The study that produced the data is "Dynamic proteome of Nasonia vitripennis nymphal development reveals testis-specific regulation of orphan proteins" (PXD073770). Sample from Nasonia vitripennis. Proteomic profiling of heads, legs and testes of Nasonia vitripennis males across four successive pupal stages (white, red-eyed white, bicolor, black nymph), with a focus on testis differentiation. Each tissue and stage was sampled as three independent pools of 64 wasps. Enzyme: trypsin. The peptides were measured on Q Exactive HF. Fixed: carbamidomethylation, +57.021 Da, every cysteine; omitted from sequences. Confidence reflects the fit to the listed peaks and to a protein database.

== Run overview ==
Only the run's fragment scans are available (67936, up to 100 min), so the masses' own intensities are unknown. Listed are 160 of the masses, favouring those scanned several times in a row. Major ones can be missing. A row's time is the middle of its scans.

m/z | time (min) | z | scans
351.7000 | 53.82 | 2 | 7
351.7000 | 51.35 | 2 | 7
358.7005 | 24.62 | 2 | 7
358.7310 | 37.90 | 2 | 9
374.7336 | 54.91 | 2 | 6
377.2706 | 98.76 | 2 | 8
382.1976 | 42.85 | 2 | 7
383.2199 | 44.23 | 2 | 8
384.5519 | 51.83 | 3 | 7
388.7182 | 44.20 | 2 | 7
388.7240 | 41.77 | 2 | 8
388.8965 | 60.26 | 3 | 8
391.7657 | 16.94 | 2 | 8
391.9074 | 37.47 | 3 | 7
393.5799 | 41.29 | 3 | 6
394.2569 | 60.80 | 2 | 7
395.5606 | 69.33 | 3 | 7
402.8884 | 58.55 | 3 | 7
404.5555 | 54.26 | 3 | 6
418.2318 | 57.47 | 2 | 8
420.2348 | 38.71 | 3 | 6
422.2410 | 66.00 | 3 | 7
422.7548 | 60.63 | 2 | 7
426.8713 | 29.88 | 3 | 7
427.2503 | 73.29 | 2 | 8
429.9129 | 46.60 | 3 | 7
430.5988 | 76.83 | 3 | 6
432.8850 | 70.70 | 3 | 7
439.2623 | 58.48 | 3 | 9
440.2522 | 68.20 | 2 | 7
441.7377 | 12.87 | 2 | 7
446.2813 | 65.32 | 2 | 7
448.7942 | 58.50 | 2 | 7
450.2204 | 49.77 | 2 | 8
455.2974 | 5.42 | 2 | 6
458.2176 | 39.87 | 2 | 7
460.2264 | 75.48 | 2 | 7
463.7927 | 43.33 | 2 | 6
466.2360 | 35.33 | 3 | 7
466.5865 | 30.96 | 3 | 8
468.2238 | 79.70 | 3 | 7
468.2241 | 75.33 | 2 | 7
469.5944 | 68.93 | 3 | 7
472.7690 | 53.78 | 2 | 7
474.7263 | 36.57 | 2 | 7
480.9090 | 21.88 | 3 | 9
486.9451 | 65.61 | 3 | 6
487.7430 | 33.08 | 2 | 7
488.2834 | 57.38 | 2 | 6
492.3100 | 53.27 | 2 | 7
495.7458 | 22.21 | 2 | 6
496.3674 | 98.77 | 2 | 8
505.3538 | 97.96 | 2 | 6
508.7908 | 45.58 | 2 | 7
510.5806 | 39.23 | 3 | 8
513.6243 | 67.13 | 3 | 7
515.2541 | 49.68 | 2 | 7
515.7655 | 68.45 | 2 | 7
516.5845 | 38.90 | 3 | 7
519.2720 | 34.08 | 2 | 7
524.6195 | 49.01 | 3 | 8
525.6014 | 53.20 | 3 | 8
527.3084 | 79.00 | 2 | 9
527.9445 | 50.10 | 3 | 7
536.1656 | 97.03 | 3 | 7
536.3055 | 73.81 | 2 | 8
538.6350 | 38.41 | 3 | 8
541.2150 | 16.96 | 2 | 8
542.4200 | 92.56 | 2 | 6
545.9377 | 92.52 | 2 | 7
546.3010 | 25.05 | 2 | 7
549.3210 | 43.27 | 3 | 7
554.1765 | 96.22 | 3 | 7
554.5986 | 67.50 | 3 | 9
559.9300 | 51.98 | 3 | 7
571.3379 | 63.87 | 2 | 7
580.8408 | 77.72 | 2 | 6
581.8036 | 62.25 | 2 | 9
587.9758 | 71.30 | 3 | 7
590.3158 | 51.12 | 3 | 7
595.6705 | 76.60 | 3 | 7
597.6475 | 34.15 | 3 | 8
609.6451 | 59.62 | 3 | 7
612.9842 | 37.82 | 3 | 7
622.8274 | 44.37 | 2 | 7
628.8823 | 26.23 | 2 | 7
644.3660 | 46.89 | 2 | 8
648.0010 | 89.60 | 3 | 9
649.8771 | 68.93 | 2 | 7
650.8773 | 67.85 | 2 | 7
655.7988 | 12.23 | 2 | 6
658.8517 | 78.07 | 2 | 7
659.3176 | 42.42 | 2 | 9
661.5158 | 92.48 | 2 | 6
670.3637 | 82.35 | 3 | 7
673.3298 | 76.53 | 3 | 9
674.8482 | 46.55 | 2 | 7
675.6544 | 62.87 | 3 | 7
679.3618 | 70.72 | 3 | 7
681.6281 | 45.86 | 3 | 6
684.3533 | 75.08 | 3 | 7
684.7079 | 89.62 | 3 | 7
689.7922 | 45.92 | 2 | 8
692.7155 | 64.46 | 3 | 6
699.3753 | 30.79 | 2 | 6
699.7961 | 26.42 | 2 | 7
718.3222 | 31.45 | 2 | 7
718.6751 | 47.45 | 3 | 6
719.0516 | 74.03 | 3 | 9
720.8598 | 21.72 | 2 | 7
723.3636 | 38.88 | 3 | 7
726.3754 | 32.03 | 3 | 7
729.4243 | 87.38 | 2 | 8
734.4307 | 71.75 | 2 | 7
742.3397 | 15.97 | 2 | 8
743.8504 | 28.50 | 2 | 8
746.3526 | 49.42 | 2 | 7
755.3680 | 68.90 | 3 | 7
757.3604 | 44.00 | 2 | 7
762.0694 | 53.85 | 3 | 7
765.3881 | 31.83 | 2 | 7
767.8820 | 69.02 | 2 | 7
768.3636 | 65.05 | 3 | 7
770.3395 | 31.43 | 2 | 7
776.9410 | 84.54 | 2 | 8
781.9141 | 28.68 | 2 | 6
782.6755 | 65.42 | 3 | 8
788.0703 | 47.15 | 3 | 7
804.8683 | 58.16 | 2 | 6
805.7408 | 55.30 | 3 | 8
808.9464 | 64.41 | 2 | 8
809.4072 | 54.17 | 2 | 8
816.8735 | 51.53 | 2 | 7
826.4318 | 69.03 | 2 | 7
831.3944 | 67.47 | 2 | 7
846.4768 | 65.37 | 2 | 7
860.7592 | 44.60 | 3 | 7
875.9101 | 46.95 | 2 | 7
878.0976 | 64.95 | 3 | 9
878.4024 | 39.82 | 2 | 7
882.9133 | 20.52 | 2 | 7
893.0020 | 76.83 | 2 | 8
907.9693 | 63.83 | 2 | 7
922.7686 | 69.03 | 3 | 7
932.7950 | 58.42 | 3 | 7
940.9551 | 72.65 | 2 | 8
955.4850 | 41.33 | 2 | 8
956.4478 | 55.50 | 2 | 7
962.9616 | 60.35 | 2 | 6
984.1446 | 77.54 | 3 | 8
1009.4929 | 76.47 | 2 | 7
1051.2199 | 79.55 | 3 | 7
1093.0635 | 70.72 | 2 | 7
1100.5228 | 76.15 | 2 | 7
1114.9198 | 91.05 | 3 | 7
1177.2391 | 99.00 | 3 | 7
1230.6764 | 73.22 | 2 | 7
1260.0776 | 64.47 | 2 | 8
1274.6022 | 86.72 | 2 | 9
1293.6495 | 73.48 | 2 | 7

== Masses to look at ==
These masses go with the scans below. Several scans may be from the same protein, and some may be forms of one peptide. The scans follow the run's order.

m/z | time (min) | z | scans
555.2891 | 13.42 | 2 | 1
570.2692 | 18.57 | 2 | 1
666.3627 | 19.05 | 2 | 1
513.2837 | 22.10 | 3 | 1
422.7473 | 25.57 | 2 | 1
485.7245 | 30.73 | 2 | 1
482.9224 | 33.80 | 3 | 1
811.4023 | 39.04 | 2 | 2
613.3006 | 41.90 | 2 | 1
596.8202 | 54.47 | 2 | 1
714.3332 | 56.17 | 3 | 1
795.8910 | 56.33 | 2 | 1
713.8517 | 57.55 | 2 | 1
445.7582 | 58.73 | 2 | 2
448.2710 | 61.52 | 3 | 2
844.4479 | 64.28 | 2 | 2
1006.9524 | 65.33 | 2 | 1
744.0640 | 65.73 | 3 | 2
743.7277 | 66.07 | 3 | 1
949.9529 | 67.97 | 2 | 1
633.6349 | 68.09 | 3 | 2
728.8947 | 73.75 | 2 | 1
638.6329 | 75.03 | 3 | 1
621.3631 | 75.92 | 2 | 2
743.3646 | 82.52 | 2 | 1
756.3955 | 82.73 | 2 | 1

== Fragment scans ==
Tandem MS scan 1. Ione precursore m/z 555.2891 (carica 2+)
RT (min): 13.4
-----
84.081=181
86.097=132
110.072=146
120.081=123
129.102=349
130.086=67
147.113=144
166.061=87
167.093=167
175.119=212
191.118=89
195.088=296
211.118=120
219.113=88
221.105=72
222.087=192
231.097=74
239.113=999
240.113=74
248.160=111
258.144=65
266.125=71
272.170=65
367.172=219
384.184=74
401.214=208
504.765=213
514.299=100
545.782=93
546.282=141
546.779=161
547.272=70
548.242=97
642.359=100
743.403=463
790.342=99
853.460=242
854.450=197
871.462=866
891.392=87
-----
Leading candidate: THQTQLPER
Probability correct: 99%
Source protein: non-specific serine/threonine protein kinase (A0A7M7LTR7)
Labelled peaks:
* 175.119 = y1+
* 401.214 = y3+
* 514.299 = y4+
* 642.359 = y5+
* 743.403 = y6+
* 871.462 = y7+
* 504.765 = y8++
* 239.113 = b2+
* 367.172 = b3+
* 384.184 = y3-NH3+
* 221.105 = b2-H2O+
* 211.118 = a2+
* 546.282 = precursor-H2O++
* 546.779 = precursor-NH3++
* 266.125 = internal HQ
* 86.097 = Imm-L/I
* 110.072 = Imm-H

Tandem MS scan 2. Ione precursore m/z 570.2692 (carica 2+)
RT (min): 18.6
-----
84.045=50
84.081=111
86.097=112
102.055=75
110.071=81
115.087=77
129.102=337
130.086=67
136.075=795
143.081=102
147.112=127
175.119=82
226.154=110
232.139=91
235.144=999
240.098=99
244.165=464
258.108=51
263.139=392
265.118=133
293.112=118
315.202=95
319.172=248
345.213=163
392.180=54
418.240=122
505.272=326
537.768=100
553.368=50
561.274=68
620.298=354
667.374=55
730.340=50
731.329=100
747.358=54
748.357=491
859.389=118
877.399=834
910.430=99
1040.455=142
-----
Leading candidate: VYEQDSVSGR
Probability correct: 99%
Source protein: non-specific serine/threonine protein kinase (A0A7M7LTR7)
Labelled peaks:
* 175.119 = y1+
* 232.139 = y2+
* 319.172 = y3+
* 418.240 = y4+
* 505.272 = y5+
* 620.298 = y6+
* 748.357 = y7+
* 877.399 = y8+
* 1040.455 = y9+
* 263.139 = b2+
* 392.180 = b3+
* 730.340 = y7-H2O+
* 731.329 = y7-NH3+
* 859.389 = y8-H2O+
* 235.144 = a2+
* 240.098 = internal EQ-H2O
* 258.108 = internal EQ
* 265.118 = internal YE-CO
* 293.112 = internal YE
* 84.045 = Imm-E-H2O
* 102.055 = Imm-E
* 136.075 = Imm-Y

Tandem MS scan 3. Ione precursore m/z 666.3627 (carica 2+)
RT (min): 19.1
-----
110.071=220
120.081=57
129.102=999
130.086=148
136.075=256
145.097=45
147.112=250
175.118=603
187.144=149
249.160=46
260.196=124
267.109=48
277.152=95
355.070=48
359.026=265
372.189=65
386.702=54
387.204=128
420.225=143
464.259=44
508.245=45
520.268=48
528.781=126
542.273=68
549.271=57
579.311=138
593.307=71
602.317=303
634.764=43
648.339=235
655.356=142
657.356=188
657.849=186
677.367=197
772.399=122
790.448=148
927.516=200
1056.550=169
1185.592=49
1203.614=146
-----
Leading candidate: KFEHIKECLK
Probability correct: 99%
Source protein: non-specific serine/threonine protein kinase (A0A7M7LTR7)
Labelled peaks:
* 147.112 = y1+
* 260.196 = y2+
* 420.225 = y3+
* 549.271 = y4+
* 677.367 = y5+
* 790.448 = y6+
* 927.516 = y7+
* 464.259 = y7++
* 1056.550 = y8+
* 528.781 = y8++
* 1203.614 = y9+
* 602.317 = y9++
* 542.273 = b4+
* 655.356 = b5+
* 1185.592 = b9+
* 593.307 = b9++
* 129.102 = y1-H2O+
* 130.086 = y1-NH3+
* 520.268 = y8-NH3++
* 387.204 = b3-H2O+
* 657.356 = precursor-H2O++
* 657.849 = precursor-NH3++
* 267.109 = internal EH
* 110.071 = Imm-H
* 120.081 = Imm-F

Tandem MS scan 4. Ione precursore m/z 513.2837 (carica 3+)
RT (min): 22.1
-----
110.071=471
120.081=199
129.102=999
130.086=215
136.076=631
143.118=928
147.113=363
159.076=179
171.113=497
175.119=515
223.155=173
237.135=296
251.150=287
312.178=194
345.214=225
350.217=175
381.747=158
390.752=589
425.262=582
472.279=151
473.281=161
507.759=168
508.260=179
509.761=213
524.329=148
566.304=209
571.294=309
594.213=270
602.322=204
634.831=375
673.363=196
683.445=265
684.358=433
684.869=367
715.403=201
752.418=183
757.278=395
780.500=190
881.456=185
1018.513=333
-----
Leading candidate: AVVHLHENNVLHR
Probability correct: 99%
Source protein: non-specific serine/threonine protein kinase (A0A7M7LTR7)
Labelled peaks:
* 175.119 = y1+
* 312.178 = y2+
* 425.262 = y3+
* 524.329 = y4+
* 752.418 = y6+
* 881.456 = y7+
* 1018.513 = y8+
* 509.761 = y8++
* 566.304 = y9++
* 634.831 = y10++
* 171.113 = b2+
* 507.759 = b9++
* 673.363 = b12-H2O++
* 143.118 = a2+
* 223.155 = internal HL-CO
* 237.135 = internal VH
* 251.150 = internal HL
* 350.217 = internal VHL
* 110.071 = Imm-H
* 508.260 = b9++ iso1

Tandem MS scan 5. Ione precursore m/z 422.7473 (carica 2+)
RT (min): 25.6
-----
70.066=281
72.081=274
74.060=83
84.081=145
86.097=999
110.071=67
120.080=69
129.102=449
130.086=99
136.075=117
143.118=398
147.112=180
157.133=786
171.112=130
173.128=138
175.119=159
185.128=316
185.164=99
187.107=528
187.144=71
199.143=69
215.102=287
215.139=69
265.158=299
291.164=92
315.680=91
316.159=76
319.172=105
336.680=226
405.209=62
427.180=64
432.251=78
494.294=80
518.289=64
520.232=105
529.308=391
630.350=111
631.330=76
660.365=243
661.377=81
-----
Leading candidate: ALAANLSGK
Probability correct: 99%
Source protein: non-specific serine/threonine protein kinase (A0A7M7LTR7)
Labelled peaks:
* 147.112 = y1+
* 291.164 = y3+
* 518.289 = y5+
* 660.365 = y7+
* 185.128 = b2+
* 129.102 = y1-H2O+
* 130.086 = y1-NH3+
* 187.107 = y2-NH3+
* 157.133 = a2+
* 84.081 = Imm-K-NH3
* 86.097 = Imm-L/I

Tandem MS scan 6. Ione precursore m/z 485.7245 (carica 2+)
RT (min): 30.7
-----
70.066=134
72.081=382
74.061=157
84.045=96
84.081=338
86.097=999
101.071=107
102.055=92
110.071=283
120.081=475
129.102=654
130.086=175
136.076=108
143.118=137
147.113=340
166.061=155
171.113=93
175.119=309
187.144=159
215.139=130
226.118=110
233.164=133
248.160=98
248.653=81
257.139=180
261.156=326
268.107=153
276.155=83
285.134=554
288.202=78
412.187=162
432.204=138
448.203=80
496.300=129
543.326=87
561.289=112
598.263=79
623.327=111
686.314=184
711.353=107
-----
Leading candidate: FHFYDNK
Probability correct: 99%
Source protein: non-specific serine/threonine protein kinase (A0A7M7LTR7)
Labelled peaks:
* 147.113 = y1+
* 261.156 = y2+
* 686.314 = y5+
* 412.187 = y6++
* 285.134 = b2+
* 432.204 = b3+
* 129.102 = y1-H2O+
* 130.086 = y1-NH3+
* 257.139 = a2+
* 84.081 = Imm-K-NH3
* 110.071 = Imm-H
* 120.081 = Imm-F
* 136.076 = Imm-Y

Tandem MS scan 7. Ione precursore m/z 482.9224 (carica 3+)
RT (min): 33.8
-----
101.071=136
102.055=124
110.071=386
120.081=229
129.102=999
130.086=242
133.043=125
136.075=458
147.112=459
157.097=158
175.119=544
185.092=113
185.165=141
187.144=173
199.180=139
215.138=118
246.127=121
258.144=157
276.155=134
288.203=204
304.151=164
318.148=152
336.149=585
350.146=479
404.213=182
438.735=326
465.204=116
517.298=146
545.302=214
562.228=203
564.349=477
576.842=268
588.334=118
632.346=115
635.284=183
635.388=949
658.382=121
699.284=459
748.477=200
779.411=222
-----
Leading candidate: M[Oxidation]REEHIAYILR
Probability correct: 99%
Source protein: non-specific serine/threonine protein kinase (A0A7M7LTR7)
Labelled peaks:
* 175.119 = y1+
* 288.203 = y2+
* 564.349 = y4+
* 635.388 = y5+
* 748.477 = y6+
* 562.228 = b4+
* 699.284 = b5+
* 350.146 = b5++
* 102.055 = Imm-E
* 110.071 = Imm-H
* 136.075 = Imm-Y

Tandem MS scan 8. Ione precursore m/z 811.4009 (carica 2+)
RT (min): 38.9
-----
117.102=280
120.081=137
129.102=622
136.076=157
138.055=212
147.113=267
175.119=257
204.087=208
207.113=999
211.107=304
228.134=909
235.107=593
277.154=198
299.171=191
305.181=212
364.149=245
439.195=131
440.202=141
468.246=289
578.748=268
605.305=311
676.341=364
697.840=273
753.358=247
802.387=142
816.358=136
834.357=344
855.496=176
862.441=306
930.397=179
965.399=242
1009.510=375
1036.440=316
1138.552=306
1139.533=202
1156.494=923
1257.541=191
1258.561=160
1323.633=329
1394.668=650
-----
Leading candidate: VQAGQEFSVAHYTGK
Probability correct: 99%
Source protein: non-specific serine/threonine protein kinase (A0A7M7LTR7)
Labelled peaks:
* 147.113 = y1+
* 305.181 = y3+
* 468.246 = y4+
* 605.305 = y5+
* 676.341 = y6+
* 862.441 = y8+
* 1009.510 = y9+
* 1138.552 = y10+
* 1323.633 = y12+
* 1394.668 = y13+
* 697.840 = y13++
* 228.134 = b2+
* 299.171 = b3+
* 129.102 = y1-H2O+
* 753.358 = y14-NH3++
* 211.107 = b2-NH3+
* 120.081 = Imm-F
* 136.076 = Imm-Y
Probably co-isolated: SFETPENSNSSYMK (2+), giving b2+ 235.107, b3+ 364.149, y7+ 816.358, y8+ 930.397, y10+ 1156.494, y11+ 1257.541

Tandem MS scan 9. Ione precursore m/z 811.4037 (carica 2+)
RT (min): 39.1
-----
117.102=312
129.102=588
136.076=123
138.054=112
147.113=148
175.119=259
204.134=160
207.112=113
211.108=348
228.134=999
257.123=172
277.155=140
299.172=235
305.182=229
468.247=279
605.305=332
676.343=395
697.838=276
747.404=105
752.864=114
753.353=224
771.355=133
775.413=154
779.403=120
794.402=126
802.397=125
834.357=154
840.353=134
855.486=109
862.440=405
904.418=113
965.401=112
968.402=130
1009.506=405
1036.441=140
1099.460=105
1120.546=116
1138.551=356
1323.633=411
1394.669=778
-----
The same precursor as scan 8 and at about the same time. Recurring here: that scan's y5+, y6+, y8+, y9+, y10+, y12+, y13+ and y13++.
Leading candidate: VQAGQEFSVAHYTGK
Probability correct: 99%
Source protein: non-specific serine/threonine protein kinase (A0A7M7LTR7)
Labelled peaks:
* 147.113 = y1+
* 204.134 = y2+
* 305.182 = y3+
* 468.247 = y4+
* 605.305 = y5+
* 676.343 = y6+
* 775.413 = y7+
* 862.440 = y8+
* 1009.506 = y9+
* 1138.551 = y10+
* 1323.633 = y12+
* 1394.669 = y13+
* 697.838 = y13++
* 228.134 = b2+
* 299.172 = b3+
* 129.102 = y1-H2O+
* 1120.546 = y10-H2O+
* 752.864 = y14-H2O++
* 753.353 = y14-NH3++
* 211.108 = b2-NH3+
* 802.397 = precursor-H2O++
* 257.123 = internal QAG
* 136.076 = Imm-Y

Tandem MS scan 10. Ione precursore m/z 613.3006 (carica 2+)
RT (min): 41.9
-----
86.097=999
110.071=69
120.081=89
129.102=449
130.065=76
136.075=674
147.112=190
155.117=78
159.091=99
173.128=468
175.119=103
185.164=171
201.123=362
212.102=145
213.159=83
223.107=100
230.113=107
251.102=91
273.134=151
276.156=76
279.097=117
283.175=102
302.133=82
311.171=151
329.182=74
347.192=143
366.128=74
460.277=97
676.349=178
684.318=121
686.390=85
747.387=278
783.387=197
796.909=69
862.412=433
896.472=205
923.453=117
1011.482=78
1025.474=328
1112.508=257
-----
Leading candidate: LSYDASEIAEK
Probability correct: 99%
Source protein: non-specific serine/threonine protein kinase (A0A7M7LTR7)
Labelled peaks:
* 147.112 = y1+
* 276.156 = y2+
* 347.192 = y3+
* 460.277 = y4+
* 676.349 = y6+
* 747.387 = y7+
* 862.412 = y8+
* 1025.474 = y9+
* 1112.508 = y10+
* 201.123 = b2+
* 129.102 = y1-H2O+
* 329.182 = y3-H2O+
* 173.128 = a2+
* 223.107 = internal SY-CO
* 251.102 = internal SY
* 279.097 = internal YD
* 366.128 = internal SYD
* 86.097 = Imm-L/I
* 136.075 = Imm-Y
Probably co-isolated: GATVIVASDYTK (2+), giving b3+ 230.113, y6+ 684.318, y7+ 783.387, y8+ 896.472

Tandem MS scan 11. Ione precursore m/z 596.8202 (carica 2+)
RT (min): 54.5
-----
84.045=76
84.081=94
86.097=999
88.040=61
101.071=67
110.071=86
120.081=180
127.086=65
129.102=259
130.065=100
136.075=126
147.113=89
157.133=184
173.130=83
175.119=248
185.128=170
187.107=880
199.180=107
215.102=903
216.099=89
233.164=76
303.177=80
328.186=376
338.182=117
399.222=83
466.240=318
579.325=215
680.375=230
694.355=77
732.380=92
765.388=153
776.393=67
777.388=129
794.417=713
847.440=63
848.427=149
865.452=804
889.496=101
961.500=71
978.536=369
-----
Leading candidate: DVLANTIYQR
Probability correct: 99%
Source protein: non-specific serine/threonine protein kinase (A0A7M7LTR7)
Labelled peaks:
* 175.119 = y1+
* 303.177 = y2+
* 466.240 = y3+
* 579.325 = y4+
* 680.375 = y5+
* 794.417 = y6+
* 865.452 = y7+
* 978.536 = y8+
* 215.102 = b2+
* 328.186 = b3+
* 399.222 = b4+
* 777.388 = y6-NH3+
* 847.440 = y7-H2O+
* 848.427 = y7-NH3+
* 961.500 = y8-NH3+
* 88.040 = a1+
* 187.107 = a2+
* 157.133 = internal LA-CO
* 185.128 = internal LA
* 216.099 = internal NT
* 84.045 = Imm-Q-NH3
* 86.097 = Imm-L/I
* 101.071 = Imm-Q
* 136.075 = Imm-Y

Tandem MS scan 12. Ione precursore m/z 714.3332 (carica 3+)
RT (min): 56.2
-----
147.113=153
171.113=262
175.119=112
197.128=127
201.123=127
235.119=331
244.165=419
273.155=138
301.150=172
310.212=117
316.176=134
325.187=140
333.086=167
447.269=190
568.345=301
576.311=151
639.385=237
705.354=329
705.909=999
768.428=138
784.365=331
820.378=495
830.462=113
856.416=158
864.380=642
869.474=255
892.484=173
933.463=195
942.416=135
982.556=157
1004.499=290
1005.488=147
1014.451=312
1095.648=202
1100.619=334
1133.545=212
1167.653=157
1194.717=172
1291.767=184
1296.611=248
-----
Leading candidate: IGSGVCGDVYEAIDEEGSRK
Probability correct: 99%
Source protein: non-specific serine/threonine protein kinase (A0A7M7LTR7)
Labelled peaks:
* 147.113 = y1+
* 447.269 = y4+
* 576.311 = y5+
* 705.354 = y6+
* 820.378 = y7+
* 933.463 = y8+
* 1004.499 = y9+
* 1133.545 = y10+
* 1296.611 = y11+
* 784.365 = y14++
* 864.380 = y15++
* 942.416 = y17++
* 1014.451 = y19++
* 171.113 = b2+
* 301.150 = internal GSGV
* 333.086 = internal CGD

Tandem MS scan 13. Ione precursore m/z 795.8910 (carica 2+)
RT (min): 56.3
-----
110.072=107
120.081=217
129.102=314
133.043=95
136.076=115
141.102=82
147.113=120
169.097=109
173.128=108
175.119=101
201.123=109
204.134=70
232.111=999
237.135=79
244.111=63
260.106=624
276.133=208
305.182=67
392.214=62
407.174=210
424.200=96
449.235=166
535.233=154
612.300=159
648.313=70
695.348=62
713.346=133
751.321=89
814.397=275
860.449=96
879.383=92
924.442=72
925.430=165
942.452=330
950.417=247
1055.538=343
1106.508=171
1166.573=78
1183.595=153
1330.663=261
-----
Leading candidate: CVFQIQTTYGSTGK picked at isotope +1
Probability correct: 99%
Source protein: non-specific serine/threonine protein kinase (A0A7M7LTR7)
Labelled peaks:
* 147.113 = y1+
* 204.134 = y2+
* 305.182 = y3+
* 392.214 = y4+
* 449.235 = y5+
* 612.300 = y6+
* 713.346 = y7+
* 814.397 = y8+
* 942.452 = y9+
* 1055.538 = y10+
* 1183.595 = y11+
* 1330.663 = y12+
* 260.106 = b2+
* 407.174 = b3+
* 535.233 = b4+
* 648.313 = b5+
* 129.102 = y1-H2O+
* 924.442 = y9-H2O+
* 925.430 = y9-NH3+
* 1166.573 = y11-NH3+
* 133.043 = a1+
* 232.111 = a2+
* 276.133 = internal FQ
* 120.081 = Imm-F
* 136.076 = Imm-Y

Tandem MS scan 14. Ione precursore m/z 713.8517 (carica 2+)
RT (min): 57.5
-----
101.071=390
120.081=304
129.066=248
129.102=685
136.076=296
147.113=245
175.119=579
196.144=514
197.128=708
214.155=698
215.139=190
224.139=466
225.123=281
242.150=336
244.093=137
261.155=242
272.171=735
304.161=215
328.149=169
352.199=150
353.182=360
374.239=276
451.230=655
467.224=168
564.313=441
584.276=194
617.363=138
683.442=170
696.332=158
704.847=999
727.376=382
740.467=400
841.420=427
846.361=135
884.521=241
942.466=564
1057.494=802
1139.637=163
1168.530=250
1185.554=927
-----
Leading candidate: QLQDTNYIFER
Probability correct: 99%
Source protein: non-specific serine/threonine protein kinase (A0A7M7LTR7)
Labelled peaks:
* 175.119 = y1+
* 304.161 = y2+
* 451.230 = y3+
* 564.313 = y4+
* 727.376 = y5+
* 841.420 = y6+
* 942.466 = y7+
* 1057.494 = y8+
* 1185.554 = y9+
* 242.150 = b2+
* 1168.530 = y9-NH3+
* 584.276 = y9-H2O++
* 224.139 = b2-H2O+
* 225.123 = b2-NH3+
* 352.199 = b3-H2O+
* 353.182 = b3-NH3+
* 467.224 = b4-H2O+
* 846.361 = b7-NH3+
* 101.071 = a1+
* 214.155 = a2+
* 704.847 = precursor-H2O++
* 244.093 = internal QD
* 120.081 = Imm-F
* 136.076 = Imm-Y

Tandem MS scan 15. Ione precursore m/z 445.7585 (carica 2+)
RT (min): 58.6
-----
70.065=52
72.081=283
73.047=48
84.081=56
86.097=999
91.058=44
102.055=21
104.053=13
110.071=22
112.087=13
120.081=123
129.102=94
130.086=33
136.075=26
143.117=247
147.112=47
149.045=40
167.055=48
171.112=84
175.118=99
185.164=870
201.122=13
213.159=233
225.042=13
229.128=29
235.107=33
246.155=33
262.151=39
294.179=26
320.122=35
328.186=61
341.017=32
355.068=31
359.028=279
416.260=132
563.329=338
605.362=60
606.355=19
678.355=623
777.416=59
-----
Leading candidate: LVDFGLAR
Probability correct: 99%
Source protein: non-specific serine/threonine protein kinase (A0A7M7LTR7)
Labelled peaks:
* 175.118 = y1+
* 246.155 = y2+
* 416.260 = y4+
* 563.329 = y5+
* 678.355 = y6+
* 777.416 = y7+
* 213.159 = b2+
* 328.186 = b3+
* 229.128 = y2-NH3+
* 185.164 = a2+
* 143.117 = internal GL-CO
* 171.112 = internal GL
* 320.122 = internal DFG
* 72.081 = Imm-V
* 86.097 = Imm-L/I
* 112.087 = Imm-R-NH3
* 120.081 = Imm-F

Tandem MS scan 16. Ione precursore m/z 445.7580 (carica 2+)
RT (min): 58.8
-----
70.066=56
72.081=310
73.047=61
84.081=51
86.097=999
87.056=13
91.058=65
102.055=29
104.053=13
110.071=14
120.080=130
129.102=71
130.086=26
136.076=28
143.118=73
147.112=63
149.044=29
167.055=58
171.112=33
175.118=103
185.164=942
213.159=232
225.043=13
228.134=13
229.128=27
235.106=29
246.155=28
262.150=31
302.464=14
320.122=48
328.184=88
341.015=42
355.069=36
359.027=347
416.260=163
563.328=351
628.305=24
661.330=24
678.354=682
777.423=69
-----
The same precursor as scan 15 and at about the same time. Shared peaks include that scan's b2+, b3+, y1+, y2+, y4+, y5+, y6+ and y7+.
Leading candidate: LVDFGLAR
Probability correct: 99%
Source protein: non-specific serine/threonine protein kinase (A0A7M7LTR7)
Labelled peaks:
* 175.118 = y1+
* 246.155 = y2+
* 416.260 = y4+
* 563.328 = y5+
* 678.354 = y6+
* 777.423 = y7+
* 213.159 = b2+
* 328.184 = b3+
* 229.128 = y2-NH3+
* 661.330 = y6-NH3+
* 185.164 = a2+
* 143.118 = internal GL-CO
* 171.112 = internal GL
* 320.122 = internal DFG
* 72.081 = Imm-V
* 86.097 = Imm-L/I
* 120.080 = Imm-F

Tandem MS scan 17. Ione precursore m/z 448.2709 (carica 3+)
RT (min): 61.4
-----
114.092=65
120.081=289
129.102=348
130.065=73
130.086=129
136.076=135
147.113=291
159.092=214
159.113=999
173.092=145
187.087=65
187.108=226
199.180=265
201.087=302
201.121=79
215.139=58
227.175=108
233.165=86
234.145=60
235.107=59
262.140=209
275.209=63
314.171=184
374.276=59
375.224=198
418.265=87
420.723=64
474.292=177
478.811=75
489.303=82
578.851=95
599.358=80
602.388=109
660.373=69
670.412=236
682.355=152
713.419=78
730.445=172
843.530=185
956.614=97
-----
Leading candidate: SVAELLQLDVKK
Probability correct: 99%
Source protein: non-specific serine/threonine protein kinase (A0A7M7LTR7)
Labelled peaks:
* 147.113 = y1+
* 275.209 = y2+
* 374.276 = y3+
* 489.303 = y4+
* 602.388 = y5+
* 730.445 = y6+
* 843.530 = y7+
* 956.614 = y8+
* 478.811 = y8++
* 578.851 = y10++
* 187.108 = b2+
* 129.102 = y1-H2O+
* 130.086 = y1-NH3+
* 713.419 = y6-NH3+
* 159.113 = a2+
* 173.092 = internal AE-CO
* 199.180 = internal LL-CO
* 201.087 = internal AE
* 227.175 = internal LL
* 314.171 = internal AEL

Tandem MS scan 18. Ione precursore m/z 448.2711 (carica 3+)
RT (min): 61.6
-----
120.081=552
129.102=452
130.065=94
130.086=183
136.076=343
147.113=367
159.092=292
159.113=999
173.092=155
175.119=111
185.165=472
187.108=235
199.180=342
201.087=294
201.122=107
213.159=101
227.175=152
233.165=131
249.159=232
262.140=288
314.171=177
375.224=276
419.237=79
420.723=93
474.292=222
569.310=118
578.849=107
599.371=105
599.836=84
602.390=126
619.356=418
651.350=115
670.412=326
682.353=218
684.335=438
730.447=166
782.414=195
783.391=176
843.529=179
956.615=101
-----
Same precursor as scan 17 and at about the same time. Shared peaks include scan 17's b2+, y1+, y5+, y6+, y7+, y8+ and y10++.
Leading candidate: SVAELLQLDVKK
Probability correct: 99%
Source protein: non-specific serine/threonine protein kinase (A0A7M7LTR7)
Labelled peaks:
* 147.113 = y1+
* 602.390 = y5+
* 730.447 = y6+
* 843.529 = y7+
* 956.615 = y8+
* 578.849 = y10++
* 187.108 = b2+
* 129.102 = y1-H2O+
* 130.086 = y1-NH3+
* 159.113 = a2+
* 314.171 = internal AEL

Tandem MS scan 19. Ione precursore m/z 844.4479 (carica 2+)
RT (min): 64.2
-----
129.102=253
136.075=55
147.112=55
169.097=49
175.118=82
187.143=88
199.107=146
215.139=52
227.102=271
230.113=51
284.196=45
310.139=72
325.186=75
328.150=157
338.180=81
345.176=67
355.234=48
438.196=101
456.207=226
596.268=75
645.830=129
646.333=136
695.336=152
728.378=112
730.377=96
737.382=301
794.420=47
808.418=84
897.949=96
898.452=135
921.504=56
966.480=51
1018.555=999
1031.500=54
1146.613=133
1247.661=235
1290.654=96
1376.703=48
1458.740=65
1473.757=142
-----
Leading candidate: LTPETQPLIVEEYR
Probability correct: 99%
Source protein: non-specific serine/threonine protein kinase (A0A7M7LTR7)
Labelled peaks:
* 175.118 = y1+
* 338.180 = y2+
* 596.268 = y4+
* 695.336 = y5+
* 808.418 = y6+
* 921.504 = y7+
* 1018.555 = y8+
* 1146.613 = y9+
* 1247.661 = y10+
* 1376.703 = y11+
* 1473.757 = y12+
* 737.382 = y12++
* 215.139 = b2+
* 728.378 = y12-H2O++
* 187.143 = a2+
* 284.196 = a3+
* 199.107 = internal TP
* 227.102 = internal PE
* 230.113 = internal TQ
* 310.139 = internal TPE-H2O
* 328.150 = internal TPE
* 456.207 = internal PETQ
* 136.075 = Imm-Y

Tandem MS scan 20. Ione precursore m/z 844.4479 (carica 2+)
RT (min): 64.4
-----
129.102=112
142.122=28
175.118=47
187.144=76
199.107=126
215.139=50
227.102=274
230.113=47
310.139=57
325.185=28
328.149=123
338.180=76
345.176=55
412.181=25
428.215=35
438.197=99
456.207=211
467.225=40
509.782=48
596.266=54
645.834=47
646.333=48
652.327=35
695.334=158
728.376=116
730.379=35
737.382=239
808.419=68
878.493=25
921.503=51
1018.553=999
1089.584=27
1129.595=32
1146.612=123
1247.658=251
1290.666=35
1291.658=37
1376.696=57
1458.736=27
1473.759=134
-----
Same precursor as scan 19 and at about the same time. The peaks in common include that scan's y6+, y7+, y8+, y9+, y10+, y11+, y12+ and y12++.
Leading candidate: LTPETQPLIVEEYR
Probability correct: 99%
Source protein: non-specific serine/threonine protein kinase (A0A7M7LTR7)
Labelled peaks:
* 175.118 = y1+
* 338.180 = y2+
* 467.225 = y3+
* 596.266 = y4+
* 695.334 = y5+
* 808.419 = y6+
* 921.503 = y7+
* 1018.553 = y8+
* 509.782 = y8++
* 1146.612 = y9+
* 1247.658 = y10+
* 1376.696 = y11+
* 1473.759 = y12+
* 737.382 = y12++
* 215.139 = b2+
* 1129.595 = y9-NH3+
* 728.376 = y12-H2O++
* 652.327 = b6-H2O+
* 187.144 = a2+
* 199.107 = internal TP
* 227.102 = internal PE
* 230.113 = internal TQ
* 310.139 = internal TPE-H2O
* 328.149 = internal TPE
* 456.207 = internal PETQ

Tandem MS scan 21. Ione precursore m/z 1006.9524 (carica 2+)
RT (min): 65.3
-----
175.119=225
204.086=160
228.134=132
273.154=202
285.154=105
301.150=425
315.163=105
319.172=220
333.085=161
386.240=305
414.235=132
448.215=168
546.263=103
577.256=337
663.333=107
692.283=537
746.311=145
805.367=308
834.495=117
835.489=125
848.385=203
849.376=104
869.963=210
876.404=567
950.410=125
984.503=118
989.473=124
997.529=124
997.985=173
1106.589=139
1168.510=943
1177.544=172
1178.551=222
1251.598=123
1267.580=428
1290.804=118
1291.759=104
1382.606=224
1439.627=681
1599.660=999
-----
Relative to scan 12, the neutral mass is about 128.09 Da lighter. Shifted by that mass: scan 12's y5+ to 448.215 (y4+ here), y6+ to 577.256 (y5+ here), y7+ to 692.283 (y6+ here), y8+ to 805.367 (y7+ here), y9+ to 876.404 (y8+ here).
Leading candidate: IGSGVCGDVYEAIDEEGSR
Probability correct: 90%
Source protein: non-specific serine/threonine protein kinase (A0A7M7LTR7)
Labelled peaks:
* 175.119 = y1+
* 319.172 = y3+
* 448.215 = y4+
* 577.256 = y5+
* 692.283 = y6+
* 805.367 = y7+
* 876.404 = y8+
* 1168.510 = y10+
* 1267.580 = y11+
* 1382.606 = y12+
* 1439.627 = y13+
* 1599.660 = y14+
* 950.410 = y18++
* 315.163 = b4+
* 414.235 = b5+
* 746.311 = b8+
* 386.240 = a5+
* 301.150 = internal GSGV
* 333.085 = internal CGD

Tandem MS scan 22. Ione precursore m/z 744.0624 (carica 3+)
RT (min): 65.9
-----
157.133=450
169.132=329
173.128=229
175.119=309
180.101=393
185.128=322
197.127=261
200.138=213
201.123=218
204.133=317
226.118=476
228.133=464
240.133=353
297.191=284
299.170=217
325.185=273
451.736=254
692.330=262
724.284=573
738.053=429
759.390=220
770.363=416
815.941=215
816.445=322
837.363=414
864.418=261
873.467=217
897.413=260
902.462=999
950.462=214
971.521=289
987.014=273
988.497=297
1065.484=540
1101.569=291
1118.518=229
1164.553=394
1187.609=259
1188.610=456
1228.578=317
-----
Leading candidate: AISLIHSFTNAATPLNTNSTR picked at isotope +1
Probability correct: 60%
Source protein: non-specific serine/threonine protein kinase (A0A7M7LTR7), if the peptide is right
Labelled peaks:
* 175.119 = y1+
* 692.330 = y6+
* 902.462 = y8+
* 451.736 = y8++
* 185.128 = b2+
* 157.133 = a2+
* 738.053 = precursor-NH3+++
* 325.185 = internal PLN

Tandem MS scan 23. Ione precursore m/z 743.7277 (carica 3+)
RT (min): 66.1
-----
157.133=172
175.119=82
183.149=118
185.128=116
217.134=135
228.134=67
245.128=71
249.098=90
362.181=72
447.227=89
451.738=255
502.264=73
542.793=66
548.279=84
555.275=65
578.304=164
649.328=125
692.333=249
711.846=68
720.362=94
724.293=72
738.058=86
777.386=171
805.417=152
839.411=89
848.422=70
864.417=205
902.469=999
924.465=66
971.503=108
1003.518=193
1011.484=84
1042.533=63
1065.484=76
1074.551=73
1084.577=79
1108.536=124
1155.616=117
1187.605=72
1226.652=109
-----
Leading candidate: AISLIHSFTNAATPLNTNSTR
Probability correct: 90%
Source protein: non-specific serine/threonine protein kinase (A0A7M7LTR7)
Labelled peaks:
* 175.119 = y1+
* 692.333 = y6+
* 805.417 = y7+
* 902.469 = y8+
* 451.738 = y8++
* 1003.518 = y9+
* 502.264 = y9++
* 1074.551 = y10+
* 185.128 = b2+
* 1084.577 = b10+
* 542.793 = b10++
* 1155.616 = b11+
* 1226.652 = b12+
* 157.133 = a2+
* 228.134 = internal LN

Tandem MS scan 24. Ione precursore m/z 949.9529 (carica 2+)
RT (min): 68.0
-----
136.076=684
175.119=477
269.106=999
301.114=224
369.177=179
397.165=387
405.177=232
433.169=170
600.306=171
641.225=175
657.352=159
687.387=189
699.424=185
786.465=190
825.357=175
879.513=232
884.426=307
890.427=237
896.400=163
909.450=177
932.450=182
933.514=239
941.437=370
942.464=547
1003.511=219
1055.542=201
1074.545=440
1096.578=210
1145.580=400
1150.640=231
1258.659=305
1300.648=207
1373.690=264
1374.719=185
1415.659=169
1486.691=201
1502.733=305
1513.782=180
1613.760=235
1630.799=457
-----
Leading candidate: MHQEDLAALEQLTEDR
Probability correct: 99%
Source protein: non-specific serine/threonine protein kinase (A0A7M7LTR7)
Labelled peaks:
* 175.119 = y1+
* 890.427 = y7+
* 1003.511 = y8+
* 1074.545 = y9+
* 1145.580 = y10+
* 1258.659 = y11+
* 1373.690 = y12+
* 1502.733 = y13+
* 1630.799 = y14+
* 884.426 = y15++
* 269.106 = b2+
* 397.165 = b3+
* 641.225 = b5+
* 825.357 = b7+
* 896.400 = b8+
* 1613.760 = y14-NH3+
* 369.177 = a3+
* 941.437 = precursor-NH3++
Probably co-isolated: QGDIADGM[Oxidation]YFVEQGVVR (2+), giving b3+ 301.114, y8+ 933.514, y9+ 1096.578, y12+ 1415.659, y13+ 1486.691

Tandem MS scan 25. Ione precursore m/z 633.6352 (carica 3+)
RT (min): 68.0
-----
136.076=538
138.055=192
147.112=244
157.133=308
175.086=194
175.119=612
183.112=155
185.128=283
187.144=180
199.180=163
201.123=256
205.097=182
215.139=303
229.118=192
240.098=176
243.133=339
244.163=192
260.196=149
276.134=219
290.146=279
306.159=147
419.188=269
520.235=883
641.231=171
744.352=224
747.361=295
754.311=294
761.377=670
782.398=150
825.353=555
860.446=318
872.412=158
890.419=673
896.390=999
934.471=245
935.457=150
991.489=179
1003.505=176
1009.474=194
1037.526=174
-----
Same neutral mass as scan 24, in a different charge state and at about the same time. Shared peaks include that scan's b5+, b7+, b8+, y1+, y7+ and y8+.
Leading candidate: MHQEDLAALEQLTEDR
Probability correct: 99%
Source protein: non-specific serine/threonine protein kinase (A0A7M7LTR7)
Labelled peaks:
* 175.119 = y1+
* 290.146 = y2+
* 419.188 = y3+
* 520.235 = y4+
* 761.377 = y6+
* 890.419 = y7+
* 1003.505 = y8+
* 641.231 = b5+
* 754.311 = b6+
* 825.353 = b7+
* 896.390 = b8+
* 1009.474 = b9+
* 744.352 = y6-NH3+
* 872.412 = y7-H2O+
* 157.133 = internal LA-CO
* 185.128 = internal LA
* 187.144 = internal LT-CO
* 201.123 = internal DL-CO
* 215.139 = internal LT
* 229.118 = internal DL
* 243.133 = internal LE

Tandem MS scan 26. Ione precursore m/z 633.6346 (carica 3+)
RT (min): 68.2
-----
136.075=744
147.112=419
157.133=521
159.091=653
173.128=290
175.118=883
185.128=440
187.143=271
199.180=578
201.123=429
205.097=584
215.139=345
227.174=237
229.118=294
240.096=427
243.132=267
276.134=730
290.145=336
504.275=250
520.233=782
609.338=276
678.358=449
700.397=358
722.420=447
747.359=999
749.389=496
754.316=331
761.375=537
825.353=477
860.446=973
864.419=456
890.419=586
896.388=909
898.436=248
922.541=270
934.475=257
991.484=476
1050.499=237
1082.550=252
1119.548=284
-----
Same precursor as scan 25 and at about the same time. Shared peaks include that scan's b6+, b7+, b8+, y1+, y2+, y4+, y6+ and y7+.
Leading candidate: MHQEDLAALEQLTEDR
Probability correct: 99%
Source protein: non-specific serine/threonine protein kinase (A0A7M7LTR7)
Labelled peaks:
* 175.118 = y1+
* 290.145 = y2+
* 520.233 = y4+
* 761.375 = y6+
* 890.419 = y7+
* 754.316 = b6+
* 825.353 = b7+
* 896.388 = b8+

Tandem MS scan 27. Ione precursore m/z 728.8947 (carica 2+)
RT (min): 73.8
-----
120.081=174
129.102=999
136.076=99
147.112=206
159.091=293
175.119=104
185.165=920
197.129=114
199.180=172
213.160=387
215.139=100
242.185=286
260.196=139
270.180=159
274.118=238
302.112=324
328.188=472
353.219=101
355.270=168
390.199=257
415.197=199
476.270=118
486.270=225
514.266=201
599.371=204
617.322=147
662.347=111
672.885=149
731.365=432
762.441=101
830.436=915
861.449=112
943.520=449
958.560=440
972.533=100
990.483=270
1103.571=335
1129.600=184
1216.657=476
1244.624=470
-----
Leading candidate: LVDWIVNNINEK
Probability correct: 99%
Source protein: non-specific serine/threonine protein kinase (A0A7M7LTR7)
Labelled peaks:
* 147.112 = y1+
* 390.199 = y3+
* 617.322 = y5+
* 731.365 = y6+
* 830.436 = y7+
* 943.520 = y8+
* 1129.600 = y9+
* 1244.624 = y10+
* 213.160 = b2+
* 328.188 = b3+
* 514.266 = b4+
* 129.102 = y1-H2O+
* 185.165 = a2+
* 486.270 = a4+
* 274.118 = internal DW-CO
* 302.112 = internal DW
* 415.197 = internal DWI
* 159.091 = Imm-W
Probably co-isolated: LKLLEQAWSELK (2+), giving b2+ 242.185, y2+ 260.196, b3+ 355.270, y4+ 476.270, y5+ 662.347, y7+ 861.449, y8+ 990.483, y9+ 1103.571, y10+ 1216.657

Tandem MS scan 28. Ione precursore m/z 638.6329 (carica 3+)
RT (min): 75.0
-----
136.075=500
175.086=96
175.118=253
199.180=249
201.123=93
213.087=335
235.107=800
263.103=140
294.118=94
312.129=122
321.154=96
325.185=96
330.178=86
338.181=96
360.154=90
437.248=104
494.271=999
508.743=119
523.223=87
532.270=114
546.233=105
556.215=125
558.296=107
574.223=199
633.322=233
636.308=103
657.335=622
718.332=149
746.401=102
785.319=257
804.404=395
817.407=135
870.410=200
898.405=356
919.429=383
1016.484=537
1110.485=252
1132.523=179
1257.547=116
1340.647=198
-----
Leading candidate: DFSSHPNLPDFYGVYR
Probability correct: 99%
Source protein: non-specific serine/threonine protein kinase (A0A7M7LTR7)
Labelled peaks:
* 175.118 = y1+
* 338.181 = y2+
* 437.248 = y3+
* 494.271 = y4+
* 657.335 = y5+
* 804.404 = y6+
* 919.429 = y7+
* 1016.484 = y8+
* 508.743 = y8++
* 1340.647 = y11+
* 263.103 = b2+
* 574.223 = b5+
* 785.319 = b7+
* 898.405 = b8+
* 1110.485 = b10+
* 1257.547 = b11+
* 321.154 = y2-NH3+
* 556.215 = b5-H2O+
* 235.107 = a2+
* 546.233 = a5+
* 870.410 = a8+
* 213.087 = internal PD
* 294.118 = internal SSH-H2O
* 312.129 = internal SSH
* 325.185 = internal PNL
* 360.154 = internal PDF
* 136.075 = Imm-Y

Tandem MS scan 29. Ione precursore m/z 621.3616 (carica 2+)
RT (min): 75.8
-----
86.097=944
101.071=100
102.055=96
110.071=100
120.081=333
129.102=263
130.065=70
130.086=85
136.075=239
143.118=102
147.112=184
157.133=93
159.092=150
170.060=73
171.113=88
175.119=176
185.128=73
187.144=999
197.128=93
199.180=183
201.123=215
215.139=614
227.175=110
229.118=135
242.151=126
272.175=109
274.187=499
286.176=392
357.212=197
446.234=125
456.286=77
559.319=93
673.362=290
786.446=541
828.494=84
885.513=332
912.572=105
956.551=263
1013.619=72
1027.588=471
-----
Leading candidate: TLAAVLNLGDVR
Probability correct: 99%
Source protein: non-specific serine/threonine protein kinase (A0A7M7LTR7)
Labelled peaks:
* 175.119 = y1+
* 274.187 = y2+
* 446.234 = y4+
* 559.319 = y5+
* 673.362 = y6+
* 786.446 = y7+
* 885.513 = y8+
* 956.551 = y9+
* 1027.588 = y10+
* 215.139 = b2+
* 286.176 = b3+
* 357.212 = b4+
* 456.286 = b5+
* 197.128 = b2-H2O+
* 187.144 = a2+
* 143.118 = internal AV-CO
* 157.133 = internal LA-CO
* 171.113 = internal AV
* 185.128 = internal LA
* 242.151 = internal AAV
* 86.097 = Imm-L/I

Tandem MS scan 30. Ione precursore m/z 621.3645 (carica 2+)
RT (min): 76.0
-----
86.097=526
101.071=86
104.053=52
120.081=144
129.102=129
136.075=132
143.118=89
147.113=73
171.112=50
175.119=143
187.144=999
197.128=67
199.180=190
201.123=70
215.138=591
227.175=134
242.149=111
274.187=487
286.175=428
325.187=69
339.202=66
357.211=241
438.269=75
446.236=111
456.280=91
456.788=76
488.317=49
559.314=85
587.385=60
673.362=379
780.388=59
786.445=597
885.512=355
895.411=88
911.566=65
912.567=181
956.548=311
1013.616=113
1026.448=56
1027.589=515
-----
Same precursor as scan 29 and at about the same time. Shared peaks include that scan's y2+, y4+, y5+, y6+, y7+, y8+, y9+ and y10+.
Leading candidate: TLAAVLNLGDVR
Probability correct: 99%
Source protein: non-specific serine/threonine protein kinase (A0A7M7LTR7)
Labelled peaks:
* 175.119 = y1+
* 274.187 = y2+
* 446.236 = y4+
* 559.314 = y5+
* 673.362 = y6+
* 786.445 = y7+
* 885.512 = y8+
* 956.548 = y9+
* 1027.589 = y10+
* 215.138 = b2+
* 286.175 = b3+
* 357.211 = b4+
* 456.280 = b5+
* 197.128 = b2-H2O+
* 339.202 = b4-H2O+
* 438.269 = b5-H2O+
* 187.144 = a2+
* 143.118 = internal AV-CO
* 171.112 = internal AV
* 242.149 = internal AAV
* 86.097 = Imm-L/I

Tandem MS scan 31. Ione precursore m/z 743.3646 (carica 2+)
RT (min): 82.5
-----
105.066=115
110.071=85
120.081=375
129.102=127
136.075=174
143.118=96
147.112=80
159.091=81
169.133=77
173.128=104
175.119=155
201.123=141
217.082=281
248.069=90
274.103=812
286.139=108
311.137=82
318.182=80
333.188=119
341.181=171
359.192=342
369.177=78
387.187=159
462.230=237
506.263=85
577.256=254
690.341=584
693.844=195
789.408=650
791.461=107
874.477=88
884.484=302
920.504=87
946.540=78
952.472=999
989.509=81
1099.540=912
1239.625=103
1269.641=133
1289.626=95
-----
Leading candidate: TDGLFYVLDEASR
Probability correct: 99%
Source protein: non-specific serine/threonine protein kinase (A0A7M7LTR7)
Labelled peaks:
* 175.119 = y1+
* 333.188 = y3+
* 462.230 = y4+
* 577.256 = y5+
* 690.341 = y6+
* 789.408 = y7+
* 952.472 = y8+
* 1099.540 = y9+
* 1269.641 = y11+
* 217.082 = b2+
* 274.103 = b3+
* 387.187 = b4+
* 369.177 = b4-H2O+
* 359.192 = a4+
* 286.139 = internal DGL
* 311.137 = internal FY
* 318.182 = internal GLF
* 120.081 = Imm-F
* 136.075 = Imm-Y

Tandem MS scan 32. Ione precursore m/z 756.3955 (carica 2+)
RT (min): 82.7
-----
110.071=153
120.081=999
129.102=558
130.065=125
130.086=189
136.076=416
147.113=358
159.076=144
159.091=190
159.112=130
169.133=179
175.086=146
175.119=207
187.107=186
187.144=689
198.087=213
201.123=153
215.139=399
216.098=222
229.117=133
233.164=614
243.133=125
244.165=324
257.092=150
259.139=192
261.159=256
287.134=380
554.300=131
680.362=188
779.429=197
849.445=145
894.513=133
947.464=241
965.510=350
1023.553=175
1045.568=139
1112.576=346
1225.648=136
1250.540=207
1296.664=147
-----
Leading candidate: ASGAIFWVYQLEK
Probability correct: 99%
Source protein: non-specific serine/threonine protein kinase (A0A7M7LTR7)
Labelled peaks:
* 147.113 = y1+
* 680.362 = y5+
* 779.429 = y6+
* 965.510 = y7+
* 1112.576 = y8+
* 159.076 = b2+
* 216.098 = b3+
* 287.134 = b4+
* 129.102 = y1-H2O+
* 130.086 = y1-NH3+
* 198.087 = b3-H2O+
* 259.139 = a4+
* 215.139 = internal LE-CO
* 233.164 = internal IF-CO
* 243.133 = internal LE
* 261.159 = internal IF
* 120.081 = Imm-F
* 136.076 = Imm-Y
* 159.091 = Imm-W

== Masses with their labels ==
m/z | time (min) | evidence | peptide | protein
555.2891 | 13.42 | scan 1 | THQTQLPER | non-specific serine/threonine protein kinase (A0A7M7LTR7)
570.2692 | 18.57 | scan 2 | VYEQDSVSGR | non-specific serine/threonine protein kinase (A0A7M7LTR7)
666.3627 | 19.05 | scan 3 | KFEHIKECLK | non-specific serine/threonine protein kinase (A0A7M7LTR7)
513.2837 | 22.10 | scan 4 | AVVHLHENNVLHR | non-specific serine/threonine protein kinase (A0A7M7LTR7)
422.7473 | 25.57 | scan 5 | ALAANLSGK | non-specific serine/threonine protein kinase (A0A7M7LTR7)
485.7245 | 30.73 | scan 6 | FHFYDNK | non-specific serine/threonine protein kinase (A0A7M7LTR7)
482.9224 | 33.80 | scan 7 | M[Oxidation]REEHIAYILR | non-specific serine/threonine protein kinase (A0A7M7LTR7)
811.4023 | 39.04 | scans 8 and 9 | VQAGQEFSVAHYTGK | non-specific serine/threonine protein kinase (A0A7M7LTR7)
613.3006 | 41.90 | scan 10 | LSYDASEIAEK | non-specific serine/threonine protein kinase (A0A7M7LTR7)
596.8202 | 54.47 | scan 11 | DVLANTIYQR | non-specific serine/threonine protein kinase (A0A7M7LTR7)
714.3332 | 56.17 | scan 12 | IGSGVCGDVYEAIDEEGSRK | non-specific serine/threonine protein kinase (A0A7M7LTR7)
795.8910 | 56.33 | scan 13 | CVFQIQTTYGSTGK picked at isotope +1 | non-specific serine/threonine protein kinase (A0A7M7LTR7)
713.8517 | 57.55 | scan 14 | QLQDTNYIFER | non-specific serine/threonine protein kinase (A0A7M7LTR7)
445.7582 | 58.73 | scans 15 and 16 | LVDFGLAR | non-specific serine/threonine protein kinase (A0A7M7LTR7)
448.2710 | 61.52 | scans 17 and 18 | SVAELLQLDVKK | non-specific serine/threonine protein kinase (A0A7M7LTR7)
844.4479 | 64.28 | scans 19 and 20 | LTPETQPLIVEEYR | non-specific serine/threonine protein kinase (A0A7M7LTR7)
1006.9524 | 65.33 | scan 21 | IGSGVCGDVYEAIDEEGSR | non-specific serine/threonine protein kinase (A0A7M7LTR7)
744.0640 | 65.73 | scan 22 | AISLIHSFTNAATPLNTNSTR picked at isotope +1 (uncertain) | non-specific serine/threonine protein kinase (A0A7M7LTR7), if the peptide is right
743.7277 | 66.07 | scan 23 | AISLIHSFTNAATPLNTNSTR | non-specific serine/threonine protein kinase (A0A7M7LTR7)
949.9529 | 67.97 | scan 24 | MHQEDLAALEQLTEDR | non-specific serine/threonine protein kinase (A0A7M7LTR7)
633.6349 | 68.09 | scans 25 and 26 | MHQEDLAALEQLTEDR | non-specific serine/threonine protein kinase (A0A7M7LTR7)
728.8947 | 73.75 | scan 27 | LVDWIVNNINEK | non-specific serine/threonine protein kinase (A0A7M7LTR7)
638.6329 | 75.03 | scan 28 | DFSSHPNLPDFYGVYR | non-specific serine/threonine protein kinase (A0A7M7LTR7)
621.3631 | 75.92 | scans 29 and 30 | TLAAVLNLGDVR | non-specific serine/threonine protein kinase (A0A7M7LTR7)
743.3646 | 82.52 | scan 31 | TDGLFYVLDEASR | non-specific serine/threonine protein kinase (A0A7M7LTR7)
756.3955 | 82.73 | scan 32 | ASGAIFWVYQLEK | non-specific serine/threonine protein kinase (A0A7M7LTR7)

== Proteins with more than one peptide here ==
- Scans 1, 2, 3, 4, 5, 6, 7, 8, 9, 10, 11, 12, 13, 14, 15, 16, 17, 18, 19, 20, 21, 23, 24, 25, 26, 27, 28, 29, 30, 31 and 32: 24 peptides of non-specific serine/threonine protein kinase (A0A7M7LTR7). These scans cover residues 81-100, 108-121, 125-140, 178-188, 193-205, 222-229, 359-367, 385-409, 521-568, 613-622, 638-647, 661-672, 691-702, 733-754, 822-828, 838-861 and 876-901 of its 1642 residues. Scan 22 may belong here too.